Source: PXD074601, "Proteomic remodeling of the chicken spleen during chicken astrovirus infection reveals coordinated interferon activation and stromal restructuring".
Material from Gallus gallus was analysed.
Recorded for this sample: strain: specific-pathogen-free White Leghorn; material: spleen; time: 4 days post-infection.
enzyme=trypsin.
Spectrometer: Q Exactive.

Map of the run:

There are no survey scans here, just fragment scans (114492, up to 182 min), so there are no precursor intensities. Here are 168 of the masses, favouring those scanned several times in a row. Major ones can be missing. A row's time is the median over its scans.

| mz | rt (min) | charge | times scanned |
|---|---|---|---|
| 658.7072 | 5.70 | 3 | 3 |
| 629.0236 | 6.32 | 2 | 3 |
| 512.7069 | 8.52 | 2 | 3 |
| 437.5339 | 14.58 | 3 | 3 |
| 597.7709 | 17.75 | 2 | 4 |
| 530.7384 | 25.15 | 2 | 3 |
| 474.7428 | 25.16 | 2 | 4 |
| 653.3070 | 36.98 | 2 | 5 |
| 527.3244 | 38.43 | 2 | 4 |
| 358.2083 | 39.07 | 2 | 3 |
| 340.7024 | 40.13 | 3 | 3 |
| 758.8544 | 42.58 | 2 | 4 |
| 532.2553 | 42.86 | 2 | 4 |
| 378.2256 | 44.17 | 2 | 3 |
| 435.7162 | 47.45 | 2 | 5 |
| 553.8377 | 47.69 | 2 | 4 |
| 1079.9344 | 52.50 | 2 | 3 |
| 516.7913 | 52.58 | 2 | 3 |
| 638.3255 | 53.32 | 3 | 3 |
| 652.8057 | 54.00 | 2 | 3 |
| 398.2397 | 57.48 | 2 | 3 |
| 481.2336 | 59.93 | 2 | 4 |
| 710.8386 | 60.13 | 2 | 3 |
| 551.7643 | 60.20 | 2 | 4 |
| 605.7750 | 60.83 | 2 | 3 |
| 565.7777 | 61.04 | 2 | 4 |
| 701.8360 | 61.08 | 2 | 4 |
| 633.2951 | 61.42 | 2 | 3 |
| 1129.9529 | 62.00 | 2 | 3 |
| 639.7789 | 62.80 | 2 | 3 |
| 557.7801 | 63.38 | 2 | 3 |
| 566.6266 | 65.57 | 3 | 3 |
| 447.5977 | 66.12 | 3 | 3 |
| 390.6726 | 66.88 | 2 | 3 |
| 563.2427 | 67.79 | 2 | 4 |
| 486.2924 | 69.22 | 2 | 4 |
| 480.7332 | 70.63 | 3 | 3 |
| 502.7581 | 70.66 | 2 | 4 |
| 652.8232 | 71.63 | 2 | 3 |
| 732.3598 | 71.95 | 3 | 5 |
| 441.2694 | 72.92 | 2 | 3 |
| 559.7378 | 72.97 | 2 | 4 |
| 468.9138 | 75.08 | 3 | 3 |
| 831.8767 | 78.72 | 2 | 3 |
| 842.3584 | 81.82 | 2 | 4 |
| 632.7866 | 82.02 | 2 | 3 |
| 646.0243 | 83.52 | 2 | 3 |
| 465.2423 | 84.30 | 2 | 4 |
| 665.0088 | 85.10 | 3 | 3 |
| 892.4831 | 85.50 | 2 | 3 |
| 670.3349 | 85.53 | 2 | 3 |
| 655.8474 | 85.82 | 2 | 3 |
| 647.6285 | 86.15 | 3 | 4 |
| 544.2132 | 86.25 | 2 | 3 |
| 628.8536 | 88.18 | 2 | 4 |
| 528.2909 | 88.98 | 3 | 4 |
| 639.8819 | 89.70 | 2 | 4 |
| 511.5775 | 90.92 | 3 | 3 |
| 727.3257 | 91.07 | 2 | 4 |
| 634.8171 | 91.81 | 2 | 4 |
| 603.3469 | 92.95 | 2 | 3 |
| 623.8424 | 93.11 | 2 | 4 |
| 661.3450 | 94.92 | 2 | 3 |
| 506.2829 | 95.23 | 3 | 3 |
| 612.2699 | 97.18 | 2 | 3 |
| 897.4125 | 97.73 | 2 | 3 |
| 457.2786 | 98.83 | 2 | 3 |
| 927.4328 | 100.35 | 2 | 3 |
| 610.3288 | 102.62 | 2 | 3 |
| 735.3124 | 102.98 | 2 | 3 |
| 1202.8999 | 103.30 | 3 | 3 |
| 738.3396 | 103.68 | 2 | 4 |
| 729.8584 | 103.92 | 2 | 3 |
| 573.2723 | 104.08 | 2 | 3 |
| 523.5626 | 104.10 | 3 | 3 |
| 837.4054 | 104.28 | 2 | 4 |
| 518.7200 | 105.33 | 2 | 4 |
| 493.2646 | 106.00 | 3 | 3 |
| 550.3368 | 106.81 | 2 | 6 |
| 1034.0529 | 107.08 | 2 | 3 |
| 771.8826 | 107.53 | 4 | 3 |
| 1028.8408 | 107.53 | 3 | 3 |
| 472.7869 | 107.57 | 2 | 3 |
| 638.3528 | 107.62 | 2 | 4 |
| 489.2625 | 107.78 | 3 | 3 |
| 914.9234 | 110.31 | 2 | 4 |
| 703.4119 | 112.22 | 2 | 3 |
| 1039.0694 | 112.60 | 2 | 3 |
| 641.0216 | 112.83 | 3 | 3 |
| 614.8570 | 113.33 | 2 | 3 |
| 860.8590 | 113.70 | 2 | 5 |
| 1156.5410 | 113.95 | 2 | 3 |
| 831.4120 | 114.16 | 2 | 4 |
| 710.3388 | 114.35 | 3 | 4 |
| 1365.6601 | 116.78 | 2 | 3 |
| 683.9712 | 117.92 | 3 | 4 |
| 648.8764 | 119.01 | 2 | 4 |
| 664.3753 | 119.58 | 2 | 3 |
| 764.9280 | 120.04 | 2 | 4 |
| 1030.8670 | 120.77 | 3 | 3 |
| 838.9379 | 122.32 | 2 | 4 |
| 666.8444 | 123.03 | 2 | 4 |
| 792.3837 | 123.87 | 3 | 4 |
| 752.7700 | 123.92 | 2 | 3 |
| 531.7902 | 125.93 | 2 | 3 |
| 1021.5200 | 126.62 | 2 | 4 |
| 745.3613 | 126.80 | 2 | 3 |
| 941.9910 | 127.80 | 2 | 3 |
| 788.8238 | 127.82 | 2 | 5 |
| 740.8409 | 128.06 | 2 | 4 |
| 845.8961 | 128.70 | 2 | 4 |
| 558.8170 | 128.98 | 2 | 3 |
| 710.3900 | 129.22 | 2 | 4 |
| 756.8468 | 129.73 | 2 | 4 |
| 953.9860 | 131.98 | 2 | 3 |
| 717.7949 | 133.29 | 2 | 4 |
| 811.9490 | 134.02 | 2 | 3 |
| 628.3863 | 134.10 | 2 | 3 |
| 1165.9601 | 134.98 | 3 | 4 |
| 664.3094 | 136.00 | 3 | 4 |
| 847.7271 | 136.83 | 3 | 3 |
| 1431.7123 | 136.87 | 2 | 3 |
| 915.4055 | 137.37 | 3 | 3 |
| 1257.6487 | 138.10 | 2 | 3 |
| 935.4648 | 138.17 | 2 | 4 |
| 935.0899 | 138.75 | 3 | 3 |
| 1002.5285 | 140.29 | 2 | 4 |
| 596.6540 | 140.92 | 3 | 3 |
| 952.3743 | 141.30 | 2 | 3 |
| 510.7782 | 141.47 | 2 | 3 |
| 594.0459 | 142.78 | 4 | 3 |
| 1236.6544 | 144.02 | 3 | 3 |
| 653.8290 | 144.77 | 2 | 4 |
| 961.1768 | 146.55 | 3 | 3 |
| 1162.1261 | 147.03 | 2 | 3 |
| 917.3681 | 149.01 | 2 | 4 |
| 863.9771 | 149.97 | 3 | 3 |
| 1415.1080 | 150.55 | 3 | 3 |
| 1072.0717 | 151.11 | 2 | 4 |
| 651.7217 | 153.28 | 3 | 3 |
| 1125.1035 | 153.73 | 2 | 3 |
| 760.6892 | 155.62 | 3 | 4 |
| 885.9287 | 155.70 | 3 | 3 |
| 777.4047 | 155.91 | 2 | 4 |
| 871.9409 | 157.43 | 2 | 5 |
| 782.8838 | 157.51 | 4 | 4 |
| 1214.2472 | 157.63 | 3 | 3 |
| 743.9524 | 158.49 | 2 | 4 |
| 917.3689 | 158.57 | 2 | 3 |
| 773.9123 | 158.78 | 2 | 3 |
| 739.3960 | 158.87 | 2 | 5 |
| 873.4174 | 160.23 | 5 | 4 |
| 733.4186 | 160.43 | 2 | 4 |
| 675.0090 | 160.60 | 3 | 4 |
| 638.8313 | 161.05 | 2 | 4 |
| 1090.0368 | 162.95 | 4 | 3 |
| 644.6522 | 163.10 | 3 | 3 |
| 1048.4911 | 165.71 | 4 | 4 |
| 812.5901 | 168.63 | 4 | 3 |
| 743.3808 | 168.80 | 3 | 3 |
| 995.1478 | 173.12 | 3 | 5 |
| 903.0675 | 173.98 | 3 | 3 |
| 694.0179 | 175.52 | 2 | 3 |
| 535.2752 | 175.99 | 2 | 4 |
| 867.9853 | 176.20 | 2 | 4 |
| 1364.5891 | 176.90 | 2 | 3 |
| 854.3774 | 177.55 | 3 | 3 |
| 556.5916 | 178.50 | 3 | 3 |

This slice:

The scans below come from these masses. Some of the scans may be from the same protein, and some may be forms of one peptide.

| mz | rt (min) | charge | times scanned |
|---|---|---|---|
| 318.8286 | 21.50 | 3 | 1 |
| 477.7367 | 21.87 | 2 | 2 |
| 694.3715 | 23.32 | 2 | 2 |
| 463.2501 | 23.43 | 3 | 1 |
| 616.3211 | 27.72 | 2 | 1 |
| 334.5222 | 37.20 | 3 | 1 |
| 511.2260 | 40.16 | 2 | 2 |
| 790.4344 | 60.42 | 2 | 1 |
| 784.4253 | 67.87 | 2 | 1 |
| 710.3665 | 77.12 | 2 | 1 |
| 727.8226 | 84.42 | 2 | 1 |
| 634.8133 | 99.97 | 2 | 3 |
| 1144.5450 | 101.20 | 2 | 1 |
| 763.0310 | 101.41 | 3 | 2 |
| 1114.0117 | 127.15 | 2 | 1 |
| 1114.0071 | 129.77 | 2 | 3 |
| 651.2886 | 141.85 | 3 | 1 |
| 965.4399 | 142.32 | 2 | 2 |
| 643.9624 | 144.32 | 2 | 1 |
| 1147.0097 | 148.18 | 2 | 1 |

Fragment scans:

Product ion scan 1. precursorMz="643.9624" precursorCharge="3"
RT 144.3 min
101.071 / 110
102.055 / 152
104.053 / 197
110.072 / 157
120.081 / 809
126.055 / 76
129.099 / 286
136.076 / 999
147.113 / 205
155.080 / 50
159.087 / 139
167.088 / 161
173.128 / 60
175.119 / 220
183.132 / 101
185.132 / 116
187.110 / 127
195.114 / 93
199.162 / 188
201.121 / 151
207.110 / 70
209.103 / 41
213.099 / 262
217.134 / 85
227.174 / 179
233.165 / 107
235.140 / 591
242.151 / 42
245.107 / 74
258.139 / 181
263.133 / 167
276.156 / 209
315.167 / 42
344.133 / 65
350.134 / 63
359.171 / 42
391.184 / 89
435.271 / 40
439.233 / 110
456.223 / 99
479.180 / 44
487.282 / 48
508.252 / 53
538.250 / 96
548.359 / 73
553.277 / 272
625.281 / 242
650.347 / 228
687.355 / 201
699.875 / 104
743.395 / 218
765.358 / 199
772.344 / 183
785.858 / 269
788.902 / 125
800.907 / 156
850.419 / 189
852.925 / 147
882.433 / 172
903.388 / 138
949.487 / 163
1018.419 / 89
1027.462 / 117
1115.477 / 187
Annotated peaks:
| m/z | ion |
|---|---|
| 147.113 | y1 +K |
| 276.156 | y2 +E |
| 391.184 | y3 +D |
| 538.250 | y4 +F |
| 625.281 | y5 +S |
| 772.344 | y6 +F |
| 903.388 | y7 +M |
| 1018.419 | y8 +D |
| 1115.477 | y9 +P |
| 785.858 | y13++ |
| 439.233 | b4-H2O |
| 235.140 | a2 |
| 195.114 | int(PP) |
| 350.134 | int(SFD) |
| 359.171 | int(PFN) |
| 456.223 | int(PPFN) |
| 479.180 | int(SFDE) |
| 553.277 | int(PPPFN) |
| 102.055 | E immonium |
| 104.053 | M immonium |
| 120.081 | F immonium |
| 136.076 | Y immonium |
Suggested sequence: YVPPPFNPDMFSFDEK 99%

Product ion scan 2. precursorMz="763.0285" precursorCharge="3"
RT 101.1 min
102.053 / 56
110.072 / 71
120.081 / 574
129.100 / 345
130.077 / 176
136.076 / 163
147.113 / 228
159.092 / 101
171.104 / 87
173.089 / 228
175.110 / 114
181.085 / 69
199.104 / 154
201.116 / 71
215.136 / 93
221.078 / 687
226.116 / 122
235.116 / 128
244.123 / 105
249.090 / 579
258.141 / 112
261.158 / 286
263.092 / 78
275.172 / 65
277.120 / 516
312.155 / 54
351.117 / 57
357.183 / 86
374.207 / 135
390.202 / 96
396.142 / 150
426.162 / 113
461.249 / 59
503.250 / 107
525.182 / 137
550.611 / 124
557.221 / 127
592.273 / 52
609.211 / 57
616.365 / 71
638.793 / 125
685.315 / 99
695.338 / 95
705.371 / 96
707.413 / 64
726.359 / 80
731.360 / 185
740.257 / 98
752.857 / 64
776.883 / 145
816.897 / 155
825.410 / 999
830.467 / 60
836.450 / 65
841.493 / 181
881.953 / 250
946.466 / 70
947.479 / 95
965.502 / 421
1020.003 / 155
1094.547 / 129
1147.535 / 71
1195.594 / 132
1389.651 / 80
Annotated peaks:
| m/z | ion |
|---|---|
| 147.113 | y1 +K |
| 261.158 | y2 +N |
| 616.365 | y5 +IEI |
| 965.502 | y8 +PHD |
| 726.359 | y12++ |
| 776.883 | y13++ +T |
| 825.410 | y14++ +P |
| 881.953 | y15++ +L |
| 946.466 | y16++ +E |
| 1020.003 | y17++ +F |
| 396.142 | b3 +C(mmts)VF |
| 525.182 | b4 +E |
| 947.479 | y8-H2O |
| 816.897 | y14-NH3++ |
| 221.078 | a2 |
| 277.120 | int(FE) |
| 390.202 | int(FEL) |
| 557.221 | int(PTEND) |
| 592.273 | int(PHDIE) |
| 685.315 | int(PTENDK) |
| 110.072 | H immonium |
| 120.081 | F immonium |
Suggested sequence: C(mmts)VFELPTENDKPHDIEINK 99%

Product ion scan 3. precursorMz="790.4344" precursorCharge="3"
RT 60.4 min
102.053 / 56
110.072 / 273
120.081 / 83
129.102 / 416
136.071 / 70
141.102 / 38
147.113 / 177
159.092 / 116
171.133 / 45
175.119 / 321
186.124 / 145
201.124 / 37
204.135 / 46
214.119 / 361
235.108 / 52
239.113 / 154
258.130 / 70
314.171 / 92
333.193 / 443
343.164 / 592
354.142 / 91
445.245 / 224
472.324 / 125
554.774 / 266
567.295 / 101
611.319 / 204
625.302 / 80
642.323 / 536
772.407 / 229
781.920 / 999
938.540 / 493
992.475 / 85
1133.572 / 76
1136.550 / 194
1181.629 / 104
Annotated peaks: nothing assigned
Suggested sequence: unassigned

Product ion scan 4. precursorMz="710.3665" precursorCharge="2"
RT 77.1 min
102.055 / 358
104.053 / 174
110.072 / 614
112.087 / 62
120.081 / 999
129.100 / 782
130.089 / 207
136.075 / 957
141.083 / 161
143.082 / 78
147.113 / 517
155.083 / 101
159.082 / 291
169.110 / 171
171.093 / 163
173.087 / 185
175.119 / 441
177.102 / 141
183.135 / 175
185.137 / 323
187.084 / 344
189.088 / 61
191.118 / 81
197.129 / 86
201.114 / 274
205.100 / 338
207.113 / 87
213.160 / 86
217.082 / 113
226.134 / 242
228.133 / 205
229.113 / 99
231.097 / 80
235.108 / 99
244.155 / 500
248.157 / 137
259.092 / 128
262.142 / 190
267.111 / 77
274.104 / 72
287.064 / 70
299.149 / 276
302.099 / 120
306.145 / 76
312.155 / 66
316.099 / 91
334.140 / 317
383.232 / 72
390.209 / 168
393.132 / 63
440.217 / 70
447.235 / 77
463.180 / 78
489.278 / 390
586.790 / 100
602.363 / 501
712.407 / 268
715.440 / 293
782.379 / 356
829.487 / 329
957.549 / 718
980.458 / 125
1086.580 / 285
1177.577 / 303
Annotated peaks:
| m/z | ion |
|---|---|
| 175.119 | y1 +R |
| 390.209 | y3 +QS |
| 489.278 | y4 +V |
| 602.363 | y5 +I |
| 715.440 | y6 +L |
| 829.487 | y7 +N |
| 957.549 | y9 +GA |
| 1086.580 | y10 +E |
| 205.100 | b2 +FG |
| 334.140 | b3 +E |
| 463.180 | b4 +E |
| 187.084 | b2-H2O |
| 177.102 | a2 |
| 306.145 | a3 |
| 102.055 | E immonium |
| 112.087 | R-NH3 immonium |
| 120.081 | F immonium |
Suggested sequence: FGEEGANLIVQSR 99%

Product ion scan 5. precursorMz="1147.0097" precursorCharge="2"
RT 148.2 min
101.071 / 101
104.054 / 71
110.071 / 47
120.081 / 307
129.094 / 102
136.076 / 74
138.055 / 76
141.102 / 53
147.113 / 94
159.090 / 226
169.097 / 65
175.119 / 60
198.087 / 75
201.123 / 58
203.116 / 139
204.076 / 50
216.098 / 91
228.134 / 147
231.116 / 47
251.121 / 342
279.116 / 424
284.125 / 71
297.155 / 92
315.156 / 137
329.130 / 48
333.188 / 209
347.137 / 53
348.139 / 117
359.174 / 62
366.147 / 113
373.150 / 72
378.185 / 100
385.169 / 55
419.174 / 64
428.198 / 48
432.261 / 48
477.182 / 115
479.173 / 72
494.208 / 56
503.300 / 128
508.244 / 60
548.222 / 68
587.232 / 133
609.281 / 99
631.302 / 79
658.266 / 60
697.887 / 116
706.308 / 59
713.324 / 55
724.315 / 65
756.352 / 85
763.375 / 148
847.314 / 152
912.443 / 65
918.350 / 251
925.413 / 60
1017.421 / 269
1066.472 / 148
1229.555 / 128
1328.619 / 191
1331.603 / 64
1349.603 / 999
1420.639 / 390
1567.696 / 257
Annotated peaks:
| m/z | ion |
|---|---|
| 147.113 | y1 +K |
| 333.188 | y2 +W |
| 432.261 | y3 +V |
| 503.300 | y4 +A |
| 763.375 | y6 +ME |
| 1349.603 | y12 |
| 1420.639 | y13 +A |
| 1567.696 | y14 +F |
| 279.116 | b2 +FM |
| 378.185 | b3 +V |
| 724.315 | b6 +QSM |
| 1331.603 | y12-H2O |
| 706.308 | b6-H2O |
| 251.121 | a2 |
| 141.102 | int(AP-CO) |
| 169.097 | int(AP) |
| 198.087 | int(QS-H2O) |
| 216.098 | int(QS) |
| 228.134 | int(VQ) |
| 231.116 | int(MV) |
| 284.125 | int(PAD) |
| 329.130 | int(QSM-H2O) |
| 347.137 | int(QSM) |
| 348.139 | int(SMF-H2O) |
| 359.174 | int(MVQ) |
| 366.147 | int(SMF) |
| 385.169 | int(PADT) |
| 494.208 | int(QSMF) |
| 587.232 | int(PADTSD) |
| 101.071 | Q immonium |
| 104.054 | M immonium |
| 120.081 | F immonium |
| 159.090 | W immonium |
Suggested sequence: FMVQSMFAPADTSDMEAVWK at M+2 98%

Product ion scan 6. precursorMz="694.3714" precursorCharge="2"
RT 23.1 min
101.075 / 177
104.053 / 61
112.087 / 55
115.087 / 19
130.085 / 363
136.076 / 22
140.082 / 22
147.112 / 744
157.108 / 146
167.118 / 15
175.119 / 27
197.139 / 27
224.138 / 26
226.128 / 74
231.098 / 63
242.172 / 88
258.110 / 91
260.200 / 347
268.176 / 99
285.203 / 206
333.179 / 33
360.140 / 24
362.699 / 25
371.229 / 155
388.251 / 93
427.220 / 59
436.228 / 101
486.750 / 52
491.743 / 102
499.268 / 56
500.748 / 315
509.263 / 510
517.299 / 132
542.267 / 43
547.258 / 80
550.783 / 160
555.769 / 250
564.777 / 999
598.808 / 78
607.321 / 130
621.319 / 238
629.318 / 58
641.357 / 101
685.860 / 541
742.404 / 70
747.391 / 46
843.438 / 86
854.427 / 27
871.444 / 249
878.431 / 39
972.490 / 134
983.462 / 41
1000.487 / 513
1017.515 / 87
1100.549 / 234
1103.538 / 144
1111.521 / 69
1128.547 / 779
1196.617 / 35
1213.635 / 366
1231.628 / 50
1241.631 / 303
Annotated peaks:
| m/z | ion |
|---|---|
| 147.112 | y1 +K |
| 260.200 | y2 +I |
| 388.251 | y3 +Q |
| 517.299 | y4 +E |
| 747.391 | y6 +TE |
| 878.431 | y7 +M |
| 1103.538 | y9 +PQ |
| 1231.628 | y10 +K |
| 285.203 | b2 +RK |
| 641.357 | b5 +PQM |
| 742.404 | b6 +T |
| 871.444 | b7 +E |
| 436.228 | b7++ |
| 1000.487 | b8 +E |
| 500.748 | b8++ |
| 1128.547 | b9 +Q |
| 564.777 | b9++ |
| 1241.631 | b10 +I |
| 621.319 | b10++ |
| 130.085 | y1-NH3 |
| 371.229 | y3-NH3 |
| 629.318 | y5-NH3 |
| 1213.635 | y10-H2O |
| 607.321 | y10-H2O++ |
| 268.176 | b2-NH3 |
| 362.699 | b6-H2O++ |
| 854.427 | b7-NH3 |
| 427.220 | b7-H2O++ |
| 983.462 | b8-NH3 |
| 491.743 | b8-H2O++ |
| 1111.521 | b9-NH3 |
| 555.769 | b9-H2O++ |
| 972.490 | a8 |
| 1100.549 | a9 |
| 685.860 | p-NH3++ |
| 231.098 | int(TE) |
| 258.110 | int(EQ) |
| 360.140 | int(TEE) |
| 104.053 | M immonium |
| 112.087 | R-NH3 immonium |
Suggested sequence: RKPQMTEEQIK 99%

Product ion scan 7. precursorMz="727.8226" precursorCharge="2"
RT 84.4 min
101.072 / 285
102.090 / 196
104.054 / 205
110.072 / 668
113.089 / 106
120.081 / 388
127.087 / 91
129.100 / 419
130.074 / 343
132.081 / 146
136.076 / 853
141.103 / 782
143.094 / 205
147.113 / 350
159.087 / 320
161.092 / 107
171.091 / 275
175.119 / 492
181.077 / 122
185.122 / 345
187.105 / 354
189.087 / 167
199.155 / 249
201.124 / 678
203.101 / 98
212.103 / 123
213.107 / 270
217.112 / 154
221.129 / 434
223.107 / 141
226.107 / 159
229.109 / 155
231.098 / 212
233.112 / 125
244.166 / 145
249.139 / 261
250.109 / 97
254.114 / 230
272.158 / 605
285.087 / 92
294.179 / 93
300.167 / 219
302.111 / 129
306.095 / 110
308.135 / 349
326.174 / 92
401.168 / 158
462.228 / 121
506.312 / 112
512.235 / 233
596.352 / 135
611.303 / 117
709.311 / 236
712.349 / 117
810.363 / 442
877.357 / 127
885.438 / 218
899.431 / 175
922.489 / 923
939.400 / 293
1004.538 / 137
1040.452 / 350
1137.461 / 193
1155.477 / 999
Annotated peaks:
| m/z | ion |
|---|---|
| 175.119 | y1 +R |
| 709.311 | y6 |
| 810.363 | y7 +T |
| 939.400 | y8 +E |
| 1040.452 | y9 +T |
| 1155.477 | y10 +D |
| 300.167 | b2 +LW |
| 1137.461 | y10-H2O |
| 101.072 | Q immonium |
Suggested sequence: LWDTETGQC(mmts)ISR 99%

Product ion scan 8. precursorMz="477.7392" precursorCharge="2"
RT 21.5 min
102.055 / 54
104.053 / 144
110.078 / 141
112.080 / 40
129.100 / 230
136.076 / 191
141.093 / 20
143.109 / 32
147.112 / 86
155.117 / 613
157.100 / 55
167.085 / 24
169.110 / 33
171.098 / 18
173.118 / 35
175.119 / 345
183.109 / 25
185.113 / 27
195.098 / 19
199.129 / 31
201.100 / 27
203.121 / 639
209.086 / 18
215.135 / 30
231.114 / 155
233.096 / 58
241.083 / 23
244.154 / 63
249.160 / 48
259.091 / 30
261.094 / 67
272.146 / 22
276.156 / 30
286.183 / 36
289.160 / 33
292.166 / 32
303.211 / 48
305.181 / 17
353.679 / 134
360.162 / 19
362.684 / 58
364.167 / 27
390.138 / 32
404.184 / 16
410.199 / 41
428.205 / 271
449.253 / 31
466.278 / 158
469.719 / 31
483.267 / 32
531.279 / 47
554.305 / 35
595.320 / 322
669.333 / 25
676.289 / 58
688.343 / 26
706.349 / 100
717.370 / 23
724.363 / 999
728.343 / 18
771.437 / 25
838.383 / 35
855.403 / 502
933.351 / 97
Annotated peaks:
| m/z | ion |
|---|---|
| 175.119 | y1 +R |
| 303.211 | y2 +K |
| 466.278 | y3 +Y |
| 595.320 | y4 +E |
| 724.363 | y5 +E |
| 362.684 | y5++ |
| 855.403 | y6 +M |
| 428.205 | y6++ |
| 231.114 | b2 +VM |
| 360.162 | b3 +E |
| 449.253 | y3-NH3 |
| 289.160 | y4-H2O++ |
| 706.349 | y5-H2O |
| 353.679 | y5-H2O++ |
| 838.383 | y6-NH3 |
| 203.121 | a2 |
| 241.083 | int(EE-H2O) |
| 259.091 | int(EE) |
| 292.166 | int(YK) |
| 102.055 | E immonium |
| 104.053 | M immonium |
| 136.076 | Y immonium |
Suggested sequence: VMEEYKR 99%

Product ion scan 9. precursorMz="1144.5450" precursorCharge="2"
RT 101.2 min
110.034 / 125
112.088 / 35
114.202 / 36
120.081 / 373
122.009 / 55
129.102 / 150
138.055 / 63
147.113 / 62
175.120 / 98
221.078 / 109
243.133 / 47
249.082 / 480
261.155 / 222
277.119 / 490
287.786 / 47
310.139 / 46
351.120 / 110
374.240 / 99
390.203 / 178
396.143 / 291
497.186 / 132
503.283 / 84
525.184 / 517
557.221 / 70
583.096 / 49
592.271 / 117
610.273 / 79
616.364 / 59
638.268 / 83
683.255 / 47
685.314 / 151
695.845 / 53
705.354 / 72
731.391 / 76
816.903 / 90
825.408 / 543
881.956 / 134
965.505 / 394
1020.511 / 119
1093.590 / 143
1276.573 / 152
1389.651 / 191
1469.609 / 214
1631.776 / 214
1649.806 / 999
Annotated peaks:
| m/z | ion |
|---|---|
| 147.113 | y1 +K |
| 261.155 | y2 +N |
| 374.240 | y3 +I |
| 503.283 | y4 +E |
| 616.364 | y5 +I |
| 731.391 | y6 +D |
| 965.505 | y8 +PH |
| 1093.590 | y9 +K |
| 1649.806 | y14 |
| 825.408 | y14++ |
| 881.956 | y15++ +L |
| 396.143 | b3 +C(mmts)VF |
| 525.184 | b4 +E |
| 638.268 | b5 +L |
| 129.102 | y1-H2O |
| 1631.776 | y14-H2O |
| 816.903 | y14-NH3++ |
| 122.009 | a1 |
| 221.078 | a2 |
| 497.186 | a4 |
| 610.273 | a5 |
| 243.133 | int(EL) |
| 277.119 | int(FE) |
| 390.203 | int(FEL) |
| 557.221 | int(PTEND) |
| 592.271 | int(PHDIE) |
| 685.314 | int(PTENDK) |
| 705.354 | int(PHDIEI) |
| 120.081 | F immonium |
Suggested sequence: C(mmts)VFELPTENDKPHDIEINK at M+1 99%

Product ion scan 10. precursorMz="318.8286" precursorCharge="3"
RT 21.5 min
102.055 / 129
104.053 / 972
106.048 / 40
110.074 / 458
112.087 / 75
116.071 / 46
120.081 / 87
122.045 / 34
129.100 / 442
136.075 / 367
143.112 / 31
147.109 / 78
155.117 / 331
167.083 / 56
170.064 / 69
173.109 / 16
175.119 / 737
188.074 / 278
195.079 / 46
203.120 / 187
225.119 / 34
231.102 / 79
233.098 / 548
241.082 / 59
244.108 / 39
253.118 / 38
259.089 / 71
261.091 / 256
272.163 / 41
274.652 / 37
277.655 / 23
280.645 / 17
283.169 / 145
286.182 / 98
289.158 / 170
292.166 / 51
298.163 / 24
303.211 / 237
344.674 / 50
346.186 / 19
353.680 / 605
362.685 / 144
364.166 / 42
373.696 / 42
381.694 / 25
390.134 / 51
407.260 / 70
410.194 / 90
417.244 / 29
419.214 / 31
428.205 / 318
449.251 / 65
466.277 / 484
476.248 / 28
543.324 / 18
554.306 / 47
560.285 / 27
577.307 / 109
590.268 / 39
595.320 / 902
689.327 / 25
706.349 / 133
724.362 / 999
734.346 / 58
The same neutral mass as scan 8, at another charge and at about the same time. Shared peaks include that scan's y1, y2, y3, y4, y5, y5++ and y6++.
Annotated peaks:
| m/z | ion |
|---|---|
| 175.119 | y1 +R |
| 303.211 | y2 +K |
| 466.277 | y3 +Y |
| 595.320 | y4 +E |
| 298.163 | y4++ |
| 724.362 | y5 +E |
| 362.685 | y5++ |
| 428.205 | y6++ +M |
| 449.251 | y3-NH3 |
| 577.307 | y4-H2O |
| 289.158 | y4-H2O++ |
| 706.349 | y5-H2O |
| 353.680 | y5-H2O++ |
| 203.120 | a2 |
| 261.091 | int(ME) |
| 292.166 | int(YK) |
| 390.134 | int(MEE) |
| 102.055 | E immonium |
| 104.053 | M immonium |
| 112.087 | R-NH3 immonium |
| 136.075 | Y immonium |
Suggested sequence: VMEEYKR 99%

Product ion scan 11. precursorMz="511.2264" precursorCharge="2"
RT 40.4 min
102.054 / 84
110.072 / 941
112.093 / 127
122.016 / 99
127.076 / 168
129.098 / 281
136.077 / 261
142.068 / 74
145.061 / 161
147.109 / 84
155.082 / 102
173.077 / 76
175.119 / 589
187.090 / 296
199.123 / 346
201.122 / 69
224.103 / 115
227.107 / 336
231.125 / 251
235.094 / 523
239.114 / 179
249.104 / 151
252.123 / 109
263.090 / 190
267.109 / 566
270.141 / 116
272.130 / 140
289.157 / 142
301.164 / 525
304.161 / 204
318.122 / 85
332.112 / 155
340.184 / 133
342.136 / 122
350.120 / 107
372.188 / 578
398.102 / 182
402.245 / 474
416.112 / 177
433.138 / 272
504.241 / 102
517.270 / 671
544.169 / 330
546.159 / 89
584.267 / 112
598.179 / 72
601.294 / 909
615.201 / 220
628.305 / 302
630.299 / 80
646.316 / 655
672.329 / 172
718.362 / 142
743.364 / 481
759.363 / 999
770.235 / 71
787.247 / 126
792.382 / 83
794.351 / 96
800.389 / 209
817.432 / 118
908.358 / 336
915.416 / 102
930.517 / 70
Annotated peaks:
| m/z | ion |
|---|---|
| 175.119 | y1 +R |
| 304.161 | y2 +E |
| 504.241 | y4 +AE |
| 601.294 | y5 +P |
| 672.329 | y6 +A |
| 759.363 | y7 +S |
| 908.358 | y8 +C(mmts) |
| 263.090 | b2 +LC(mmts) |
| 350.120 | b3 +S |
| 584.267 | y5-NH3 |
| 332.112 | b3-H2O |
| 235.094 | a2 |
| 102.054 | E immonium |
Suggested sequence: LC(mmts)SAPAEER 99%

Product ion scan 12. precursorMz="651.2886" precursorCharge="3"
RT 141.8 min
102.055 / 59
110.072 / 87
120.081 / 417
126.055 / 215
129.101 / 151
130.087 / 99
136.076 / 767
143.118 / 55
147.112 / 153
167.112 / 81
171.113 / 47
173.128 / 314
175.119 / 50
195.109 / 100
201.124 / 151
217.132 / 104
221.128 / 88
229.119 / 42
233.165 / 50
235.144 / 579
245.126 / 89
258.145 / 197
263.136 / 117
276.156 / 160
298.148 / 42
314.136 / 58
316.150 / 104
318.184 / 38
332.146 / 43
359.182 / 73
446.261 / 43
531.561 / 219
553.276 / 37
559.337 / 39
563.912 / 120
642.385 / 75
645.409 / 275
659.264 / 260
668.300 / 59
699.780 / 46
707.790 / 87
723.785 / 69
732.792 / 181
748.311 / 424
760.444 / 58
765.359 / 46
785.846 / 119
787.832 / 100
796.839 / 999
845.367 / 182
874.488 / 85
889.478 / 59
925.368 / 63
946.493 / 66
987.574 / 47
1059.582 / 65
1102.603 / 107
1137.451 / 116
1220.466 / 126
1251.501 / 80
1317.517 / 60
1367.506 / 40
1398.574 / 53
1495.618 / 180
Relative to scan 1, this peptide measures about 21.98 Da heavier. The peaks in common include that scan's y1 and y2. Shifted by that mass, divided by the ion's charge: that scan's y7 to 925.368, y9 to 1137.451, y13++ to 796.839.
Annotated peaks:
| m/z | ion |
|---|---|
| 147.112 | y1 +K |
| 276.156 | y2 +E |
| 925.368 | y7 |
| 1137.451 | y9 +PD |
| 1251.501 | y10 +N |
| 1398.574 | y11 +F |
| 699.780 | y11++ |
| 1495.618 | y12 +P |
| 748.311 | y12++ |
| 796.839 | y13++ +P |
| 531.561 | y13+++ |
| 845.367 | y14++ +P |
| 563.912 | y14+++ |
| 263.136 | b2 +YV |
| 129.101 | y1-H2O |
| 130.087 | y1-NH3 |
| 258.145 | y2-H2O |
| 787.832 | y13-H2O++ |
| 245.126 | b2-H2O |
| 235.144 | a2 |
| 553.276 | int(PPPFN) |
| 668.300 | int(PPFNPD) |
| 102.055 | E immonium |
| 120.081 | F immonium |
| 136.076 | Y immonium |
Suggested sequence: YVPPPFNPDMFSFDEK with a sodium ion in place of a proton (+21.982 Da); the site is not settled 90%

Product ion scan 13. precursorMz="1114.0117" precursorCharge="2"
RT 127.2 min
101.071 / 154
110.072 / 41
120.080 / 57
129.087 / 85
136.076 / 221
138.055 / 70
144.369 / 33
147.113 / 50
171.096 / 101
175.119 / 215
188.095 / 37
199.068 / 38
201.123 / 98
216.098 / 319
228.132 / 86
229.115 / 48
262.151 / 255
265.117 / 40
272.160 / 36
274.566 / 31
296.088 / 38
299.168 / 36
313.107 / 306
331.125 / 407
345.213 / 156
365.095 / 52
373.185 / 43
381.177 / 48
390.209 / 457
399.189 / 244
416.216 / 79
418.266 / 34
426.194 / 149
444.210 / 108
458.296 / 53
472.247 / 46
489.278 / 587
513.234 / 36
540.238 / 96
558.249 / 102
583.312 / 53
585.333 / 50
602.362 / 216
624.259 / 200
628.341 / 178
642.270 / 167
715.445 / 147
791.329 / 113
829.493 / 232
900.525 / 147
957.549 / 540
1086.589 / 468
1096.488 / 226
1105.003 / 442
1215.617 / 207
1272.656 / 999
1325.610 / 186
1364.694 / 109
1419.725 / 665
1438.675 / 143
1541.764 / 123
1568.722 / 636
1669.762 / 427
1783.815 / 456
Against scan 4, this peptide measures about 807.29 Da heavier. Recurring here: scan 4's y1, y3, y4, y5, y6, y7, y9 and y10.
Annotated peaks:
| m/z | ion |
|---|---|
| 175.119 | y1 +R |
| 262.151 | y2 +S |
| 390.209 | y3 +Q |
| 489.278 | y4 +V |
| 602.362 | y5 +I |
| 715.445 | y6 +L |
| 829.493 | y7 +N |
| 900.525 | y8 +A |
| 957.549 | y9 +G |
| 1086.589 | y10 +E |
| 1272.656 | y12 +GE |
| 1419.725 | y13 +F |
| 1568.722 | y14 +C(mmts) |
| 1669.762 | y15 +T |
| 1783.815 | y16 +N |
| 216.098 | b2 +QS |
| 331.125 | b3 +D |
| 444.210 | b4 +I |
| 558.249 | b5 +N |
| 373.185 | y3-NH3 |
| 472.247 | y4-NH3 |
| 585.333 | y5-NH3 |
| 426.194 | b4-H2O |
| 540.238 | b5-H2O |
| 642.270 | b6-NH3 |
| 101.071 | a1 |
| 416.216 | a4 |
| 1105.003 | p-H2O++ |
| 228.132 | int(IN) |
| 365.095 | int(NTC(mmts)) |
| 120.080 | F immonium |
Suggested sequence: QSDINTC(mmts)FGEEGANLIVQSR 99%

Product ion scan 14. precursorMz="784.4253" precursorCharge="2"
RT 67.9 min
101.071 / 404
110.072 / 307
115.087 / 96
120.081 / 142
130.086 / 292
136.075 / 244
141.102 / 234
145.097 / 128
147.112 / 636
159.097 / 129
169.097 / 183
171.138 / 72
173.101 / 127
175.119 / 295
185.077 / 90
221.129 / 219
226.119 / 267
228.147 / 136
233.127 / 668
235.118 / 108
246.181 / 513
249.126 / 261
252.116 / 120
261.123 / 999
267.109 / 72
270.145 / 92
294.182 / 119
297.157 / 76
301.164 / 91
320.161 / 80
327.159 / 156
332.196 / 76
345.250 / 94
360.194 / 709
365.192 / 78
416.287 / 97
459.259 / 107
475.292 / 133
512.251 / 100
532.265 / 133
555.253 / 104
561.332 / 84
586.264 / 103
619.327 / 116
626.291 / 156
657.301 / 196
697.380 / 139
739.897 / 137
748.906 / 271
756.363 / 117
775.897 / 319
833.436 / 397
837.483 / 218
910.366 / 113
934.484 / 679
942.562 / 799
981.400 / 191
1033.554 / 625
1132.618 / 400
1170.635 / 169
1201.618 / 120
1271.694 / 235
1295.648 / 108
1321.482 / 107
Annotated peaks:
| m/z | ion |
|---|---|
| 147.112 | y1 +K |
| 246.181 | y2 +V |
| 345.250 | y3 +V |
| 416.287 | y4 +A |
| 942.562 | y10 |
| 1271.694 | y13 +TNN |
| 748.906 | y15++ +PQ |
| 169.097 | b2 +AP |
| 297.157 | b3 +Q |
| 512.251 | b5 +TN |
| 626.291 | b6 +N |
| 130.086 | y1-NH3 |
| 739.897 | y15-H2O++ |
| 141.102 | a2 |
| 555.253 | int(PQTNN) |
| 101.071 | Q immonium |
Suggested sequence: APQTNNPISASAAVVK 99%
Probable second peptide in the scan: TFAEHAVEGDC(mmts)DVK, charge 2, m/z 783.83; its peaks: b2 249.126, b3 320.161, b5 586.264, b6 657.301, b7 756.363, y8 910.366, y9 981.400, b12 1321.482

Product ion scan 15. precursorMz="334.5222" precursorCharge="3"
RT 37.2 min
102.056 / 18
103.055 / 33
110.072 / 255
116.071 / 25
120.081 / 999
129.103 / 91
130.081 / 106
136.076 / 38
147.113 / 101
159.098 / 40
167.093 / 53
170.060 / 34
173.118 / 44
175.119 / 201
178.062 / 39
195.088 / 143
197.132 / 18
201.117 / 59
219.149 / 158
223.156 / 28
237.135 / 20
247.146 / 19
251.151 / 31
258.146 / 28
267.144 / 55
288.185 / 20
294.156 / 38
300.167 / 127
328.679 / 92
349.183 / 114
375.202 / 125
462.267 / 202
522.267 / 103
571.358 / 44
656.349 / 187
Annotated peaks:
| m/z | ion |
|---|---|
| 175.119 | y1 +R |
| 349.183 | y3 +SS |
| 462.267 | y4 +L |
| 300.167 | y5++ +H |
| 656.349 | y6 +G |
| 328.679 | y6++ |
| 247.146 | b2 +VF |
| 219.149 | a2 |
| 167.093 | int(GH-CO) |
| 195.088 | int(GH) |
| 223.156 | int(HL-CO) |
| 251.151 | int(HL) |
| 294.156 | int(VGH) |
| 110.072 | H immonium |
| 120.081 | F immonium |
Suggested sequence: VFVGHLSSR 95%

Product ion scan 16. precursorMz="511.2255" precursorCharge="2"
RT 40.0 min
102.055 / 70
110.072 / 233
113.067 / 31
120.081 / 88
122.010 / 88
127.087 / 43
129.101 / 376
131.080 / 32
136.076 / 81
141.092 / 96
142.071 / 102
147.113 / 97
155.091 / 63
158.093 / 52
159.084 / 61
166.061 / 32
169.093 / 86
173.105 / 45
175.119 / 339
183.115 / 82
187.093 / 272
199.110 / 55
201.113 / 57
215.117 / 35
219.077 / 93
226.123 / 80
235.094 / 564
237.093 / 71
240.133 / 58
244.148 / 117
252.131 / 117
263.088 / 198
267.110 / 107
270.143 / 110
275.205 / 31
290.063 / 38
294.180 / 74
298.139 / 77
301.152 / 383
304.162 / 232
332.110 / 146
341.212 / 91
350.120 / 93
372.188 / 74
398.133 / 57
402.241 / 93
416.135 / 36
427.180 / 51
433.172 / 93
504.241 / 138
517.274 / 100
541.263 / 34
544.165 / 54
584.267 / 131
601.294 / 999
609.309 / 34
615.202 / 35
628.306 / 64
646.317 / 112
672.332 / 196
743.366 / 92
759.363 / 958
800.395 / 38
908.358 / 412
Same precursor as scan 11 and at about the same time. Recurring here: that scan's b3, y1, y2, y4, y5, y6, y7 and y8.
Annotated peaks:
| m/z | ion |
|---|---|
| 175.119 | y1 +R |
| 304.162 | y2 +E |
| 504.241 | y4 +AE |
| 601.294 | y5 +P |
| 301.152 | y5++ |
| 672.332 | y6 +A |
| 759.363 | y7 +S |
| 908.358 | y8 +C(mmts) |
| 263.088 | b2 +LC(mmts) |
| 350.120 | b3 +S |
| 158.093 | y1-NH3 |
| 584.267 | y5-NH3 |
| 332.110 | b3-H2O |
| 235.094 | a2 |
| 240.133 | int(APA) |
| 298.139 | int(PAE) |
| 427.180 | int(PAEE) |
| 102.055 | E immonium |
Suggested sequence: LC(mmts)SAPAEER 99%

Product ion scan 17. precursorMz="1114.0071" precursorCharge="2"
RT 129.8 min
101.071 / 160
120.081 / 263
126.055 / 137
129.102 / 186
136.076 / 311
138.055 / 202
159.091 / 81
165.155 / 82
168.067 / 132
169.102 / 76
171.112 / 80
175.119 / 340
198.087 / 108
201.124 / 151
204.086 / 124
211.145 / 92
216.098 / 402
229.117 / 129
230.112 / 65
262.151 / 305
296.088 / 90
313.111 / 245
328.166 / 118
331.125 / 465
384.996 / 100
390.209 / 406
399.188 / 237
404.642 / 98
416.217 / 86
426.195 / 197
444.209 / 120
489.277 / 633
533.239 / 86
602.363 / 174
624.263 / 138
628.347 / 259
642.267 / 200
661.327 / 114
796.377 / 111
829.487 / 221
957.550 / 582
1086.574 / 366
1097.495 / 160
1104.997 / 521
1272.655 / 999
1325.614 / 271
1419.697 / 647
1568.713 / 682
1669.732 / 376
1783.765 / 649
The same precursor as scan 13, but 3 min later. Shared peaks include that scan's y2, y3, y4, y5, y7, y9, y12 and y14.
Annotated peaks:
| m/z | ion |
|---|---|
| 175.119 | y1 +R |
| 262.151 | y2 +S |
| 390.209 | y3 +Q |
| 489.277 | y4 +V |
| 602.363 | y5 +I |
| 829.487 | y7 +NL |
| 957.550 | y9 +GA |
| 1272.655 | y12 +GEE |
| 1568.713 | y14 +C(mmts)F |
| 216.098 | b2 +QS |
| 331.125 | b3 +D |
| 444.209 | b4 +I |
| 198.087 | b2-H2O |
| 313.111 | b3-H2O |
| 426.195 | b4-H2O |
| 642.267 | b6-NH3 |
| 101.071 | a1 |
| 416.217 | a4 |
| 1104.997 | p-H2O++ |
| 201.124 | int(DI-CO) |
| 229.117 | int(DI) |
| 120.081 | F immonium |
Suggested sequence: QSDINTC(mmts)FGEEGANLIVQSR 99%

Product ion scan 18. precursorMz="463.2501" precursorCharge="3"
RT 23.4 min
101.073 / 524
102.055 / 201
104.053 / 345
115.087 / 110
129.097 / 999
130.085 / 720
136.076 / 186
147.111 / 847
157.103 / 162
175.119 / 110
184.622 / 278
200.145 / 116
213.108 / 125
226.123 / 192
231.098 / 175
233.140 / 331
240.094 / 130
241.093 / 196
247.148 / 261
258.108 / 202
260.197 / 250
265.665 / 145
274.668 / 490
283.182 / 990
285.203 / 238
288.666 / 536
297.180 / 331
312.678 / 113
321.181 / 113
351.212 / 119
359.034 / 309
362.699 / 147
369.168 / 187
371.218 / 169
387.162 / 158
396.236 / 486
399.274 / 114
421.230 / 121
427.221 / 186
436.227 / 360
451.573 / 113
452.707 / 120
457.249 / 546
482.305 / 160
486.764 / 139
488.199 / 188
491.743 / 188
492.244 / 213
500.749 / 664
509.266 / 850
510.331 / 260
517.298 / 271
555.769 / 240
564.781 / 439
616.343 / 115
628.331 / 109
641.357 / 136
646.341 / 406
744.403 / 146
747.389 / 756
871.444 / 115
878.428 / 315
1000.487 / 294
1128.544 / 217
The same neutral mass as scan 6, in a different charge state and at about the same time. The peaks in common include scan 6's b8++, b9, b9++, y1, y2, y4, y6 and y7.
Annotated peaks:
| m/z | ion |
|---|---|
| 147.111 | y1 +K |
| 260.197 | y2 +I |
| 517.298 | y4 +EQ |
| 646.341 | y5 +E |
| 747.389 | y6 +T |
| 878.428 | y7 +M |
| 285.203 | b2 +RK |
| 641.357 | b5 +PQM |
| 321.181 | b5++ |
| 871.444 | b7 +TE |
| 436.227 | b7++ |
| 1000.487 | b8 +E |
| 500.749 | b8++ |
| 1128.544 | b9 +Q |
| 564.781 | b9++ |
| 130.085 | y1-NH3 |
| 628.331 | y5-H2O |
| 247.148 | b4-NH3++ |
| 362.699 | b6-H2O++ |
| 427.221 | b7-H2O++ |
| 491.743 | b8-H2O++ |
| 555.769 | b9-H2O++ |
| 457.249 | p-H2O+++ |
| 231.098 | int(TE) |
| 258.108 | int(EQ) |
| 488.199 | int(TEEQ) |
| 102.055 | E immonium |
| 104.053 | M immonium |
| 492.244 | b8-H2O++ isotope |
Suggested sequence: RKPQMTEEQIK 99%

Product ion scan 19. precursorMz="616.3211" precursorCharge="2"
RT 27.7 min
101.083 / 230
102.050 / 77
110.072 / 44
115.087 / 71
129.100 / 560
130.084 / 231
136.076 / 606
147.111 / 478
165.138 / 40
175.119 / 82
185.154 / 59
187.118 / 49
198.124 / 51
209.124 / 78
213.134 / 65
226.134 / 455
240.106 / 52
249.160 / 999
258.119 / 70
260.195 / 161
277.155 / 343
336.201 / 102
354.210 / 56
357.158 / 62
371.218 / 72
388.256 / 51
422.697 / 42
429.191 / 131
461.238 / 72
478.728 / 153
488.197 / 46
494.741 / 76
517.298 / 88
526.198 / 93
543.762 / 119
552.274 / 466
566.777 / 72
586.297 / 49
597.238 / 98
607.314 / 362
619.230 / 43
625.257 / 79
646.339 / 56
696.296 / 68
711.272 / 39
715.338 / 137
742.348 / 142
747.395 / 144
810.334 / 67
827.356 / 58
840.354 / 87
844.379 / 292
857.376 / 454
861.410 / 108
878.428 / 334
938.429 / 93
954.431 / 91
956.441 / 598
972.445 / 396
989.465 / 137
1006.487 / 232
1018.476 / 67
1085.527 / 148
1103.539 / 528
Against scan 6, this peptide measures about 156.10 Da lighter. Shared peaks include that scan's y1, y2, y3, y4, y6, y7 and y9. Moved by the same mass, divided by the ion's charge: scan 6's b6 to 586.297 (b5 here), b7 to 715.338 (b6 here), b8 to 844.379 (b7 here), b8++ to 422.697 (b7++ here), b9 to 972.445 (b8 here).
Annotated peaks:
| m/z | ion |
|---|---|
| 147.111 | y1 +K |
| 260.195 | y2 +I |
| 388.256 | y3 +Q |
| 517.298 | y4 +E |
| 646.339 | y5 +E |
| 747.395 | y6 +T |
| 878.428 | y7 +M |
| 1006.487 | y8 +Q |
| 1103.539 | y9 +P |
| 552.274 | y9++ |
| 354.210 | b3 +KPQ |
| 586.297 | b5 +MT |
| 715.338 | b6 +E |
| 844.379 | b7 +E |
| 422.697 | b7++ |
| 972.445 | b8 +Q |
| 1085.527 | b9 +I |
| 130.084 | y1-NH3 |
| 861.410 | y7-NH3 |
| 989.465 | y8-NH3 |
| 494.741 | y8-H2O++ |
| 543.762 | y9-NH3++ |
| 336.201 | b3-H2O |
| 827.356 | b7-NH3 |
| 954.431 | b8-H2O |
| 607.314 | p-H2O++ |
| 357.158 | int(PQM) |
| 488.197 | int(TEEQ) |
Suggested sequence: KPQMTEEQIK 99%

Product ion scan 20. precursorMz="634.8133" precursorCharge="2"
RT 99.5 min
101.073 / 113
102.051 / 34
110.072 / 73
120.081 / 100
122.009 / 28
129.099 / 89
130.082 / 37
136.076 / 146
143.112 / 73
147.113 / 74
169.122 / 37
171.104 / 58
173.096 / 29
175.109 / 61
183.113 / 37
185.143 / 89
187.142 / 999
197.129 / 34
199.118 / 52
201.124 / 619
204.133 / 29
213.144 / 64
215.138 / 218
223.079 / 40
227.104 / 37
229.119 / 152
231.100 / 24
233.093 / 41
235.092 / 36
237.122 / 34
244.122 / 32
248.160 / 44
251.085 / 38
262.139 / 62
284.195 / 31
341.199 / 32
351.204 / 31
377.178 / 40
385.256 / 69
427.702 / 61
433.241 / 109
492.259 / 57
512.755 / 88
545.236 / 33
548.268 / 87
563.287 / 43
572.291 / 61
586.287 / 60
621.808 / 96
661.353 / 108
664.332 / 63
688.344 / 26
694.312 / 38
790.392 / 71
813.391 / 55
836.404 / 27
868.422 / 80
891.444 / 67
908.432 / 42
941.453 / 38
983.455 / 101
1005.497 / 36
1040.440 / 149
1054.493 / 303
Annotated peaks:
| m/z | ion |
|---|---|
| 147.113 | y1 +K |
| 262.139 | y2 +D |
| 563.287 | y5 +AMV |
| 664.332 | y6 +T |
| 868.422 | y8 +GF |
| 983.455 | y9 +D |
| 1054.493 | y10 +A |
| 215.138 | b2 +TI |
| 908.432 | b9 |
| 197.129 | b2-H2O |
| 688.344 | b7-H2O |
| 187.142 | a2 |
| 120.081 | F immonium |
Suggested sequence: TIADGFTAMVDK 99%
Probable second peptide in the scan: DIC(mmts)TEIDGQTK, charge 2, m/z 634.78; its peaks: b2 229.119, y2 248.160, y4 433.241, y5 548.268, y6 661.353, y7 790.392, y8 891.444, y9 1040.440

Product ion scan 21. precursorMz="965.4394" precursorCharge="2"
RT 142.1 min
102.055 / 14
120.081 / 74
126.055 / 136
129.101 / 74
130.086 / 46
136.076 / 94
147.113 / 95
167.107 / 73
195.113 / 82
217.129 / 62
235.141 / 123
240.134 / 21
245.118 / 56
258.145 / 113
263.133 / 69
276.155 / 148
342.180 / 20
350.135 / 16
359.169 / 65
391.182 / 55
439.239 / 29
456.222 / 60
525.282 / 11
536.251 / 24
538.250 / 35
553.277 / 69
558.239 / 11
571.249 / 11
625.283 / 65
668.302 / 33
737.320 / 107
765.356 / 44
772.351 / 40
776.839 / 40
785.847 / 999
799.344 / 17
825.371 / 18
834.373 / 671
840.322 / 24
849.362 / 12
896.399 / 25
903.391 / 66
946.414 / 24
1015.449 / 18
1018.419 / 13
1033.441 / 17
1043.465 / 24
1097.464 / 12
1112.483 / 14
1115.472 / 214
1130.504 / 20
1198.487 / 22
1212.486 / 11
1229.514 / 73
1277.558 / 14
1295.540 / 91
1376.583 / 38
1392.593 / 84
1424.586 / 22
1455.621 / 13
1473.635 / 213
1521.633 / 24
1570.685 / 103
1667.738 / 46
The same neutral mass as scan 1, at another charge, but 2 min earlier. Recurring here: that scan's y3, y4, y5, y6, y7, y8, y9 and y13++.
Annotated peaks:
| m/z | ion |
|---|---|
| 147.113 | y1 +K |
| 276.155 | y2 +E |
| 391.182 | y3 +D |
| 538.250 | y4 +F |
| 625.283 | y5 +S |
| 772.351 | y6 +F |
| 903.391 | y7 +M |
| 1018.419 | y8 +D |
| 1115.472 | y9 +P |
| 558.239 | y9++ |
| 1229.514 | y10 +N |
| 1376.583 | y11 +F |
| 1473.635 | y12 +P |
| 737.320 | y12++ |
| 1570.685 | y13 +P |
| 785.847 | y13++ |
| 1667.738 | y14 +P |
| 834.373 | y14++ |
| 129.101 | y1-H2O |
| 130.086 | y1-NH3 |
| 258.145 | y2-H2O |
| 1097.464 | y9-H2O |
| 1212.486 | y10-NH3 |
| 1455.621 | y12-H2O |
| 776.839 | y13-H2O++ |
| 825.371 | y14-H2O++ |
| 342.180 | b3-H2O |
| 235.141 | a2 |
| 195.113 | int(PP) |
| 350.135 | int(SFD) |
| 359.169 | int(PFN) |
| 456.222 | int(PPFN) |
| 553.277 | int(PPPFN) |
| 571.249 | int(PFNPD) |
| 668.302 | int(PPFNPD) |
| 102.055 | E immonium |
| 120.081 | F immonium |
| 136.076 | Y immonium |
Suggested sequence: YVPPPFNPDMFSFDEK 99%

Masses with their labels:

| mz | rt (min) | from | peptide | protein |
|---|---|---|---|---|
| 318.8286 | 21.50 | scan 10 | VMEEYKR | MSP domain-containing protein (Q5ZJJ3) |
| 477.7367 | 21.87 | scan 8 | VMEEYKR | MSP domain-containing protein (Q5ZJJ3) |
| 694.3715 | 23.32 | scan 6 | RKPQMTEEQIK | ALB |
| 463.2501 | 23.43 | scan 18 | RKPQMTEEQIK | ALB |
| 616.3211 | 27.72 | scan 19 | KPQMTEEQIK | ALB |
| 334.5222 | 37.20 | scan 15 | VFVGHLSSR | RRM domain-containing protein (Q5ZKT4) |
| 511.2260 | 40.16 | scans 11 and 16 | LC(mmts)SAPAEER | ALB |
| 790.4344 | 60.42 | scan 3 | no label | - |
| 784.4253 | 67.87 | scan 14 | APQTNNPISASAAVVK | MSP domain-containing protein (Q5ZJJ3) |
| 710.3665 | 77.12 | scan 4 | FGEEGANLIVQSR | ALB |
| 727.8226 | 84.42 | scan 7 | LWDTETGQC(mmts)ISR | Pre-mRNA-processing factor 17 (Q5ZLV3) |
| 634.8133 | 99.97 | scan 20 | TIADGFTAMVDK | ALB |
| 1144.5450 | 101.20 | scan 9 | C(mmts)VFELPTENDKPHDIEINK at M+1 | MSP domain-containing protein (Q5ZJJ3) |
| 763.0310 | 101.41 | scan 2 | C(mmts)VFELPTENDKPHDIEINK | MSP domain-containing protein (Q5ZJJ3) |
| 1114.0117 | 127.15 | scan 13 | QSDINTC(mmts)FGEEGANLIVQSR | ALB |
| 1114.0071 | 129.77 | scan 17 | QSDINTC(mmts)FGEEGANLIVQSR | ALB |
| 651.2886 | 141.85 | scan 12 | YVPPPFNPDMFSFDEK, carrying a sodium ion in place of a proton (+21.982 Da) at an undetermined site | ALB |
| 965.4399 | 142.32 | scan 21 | YVPPPFNPDMFSFDEK | ALB |
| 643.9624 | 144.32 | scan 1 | YVPPPFNPDMFSFDEK | ALB |
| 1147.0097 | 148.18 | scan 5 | FMVQSMFAPADTSDMEAVWK at M+2 | MSP domain-containing protein (Q5ZJJ3) |

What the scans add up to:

- Scans 1, 4, 6, 11, 12, 13, 16, 17, 18, 19, 20 and 21: 7 peptides of Albumin (ALB, P19121). These scans cover residues 525-549, 563-585 and 589-608 of its 615 residues.
- Scans 2, 5, 8, 9, 10 and 14: 4 peptides of MSP domain-containing protein (RCJMB04_17k23, Q5ZJJ3). These scans cover residues 88-107, 121-139, 169-175 and 201-216 of its 243 residues.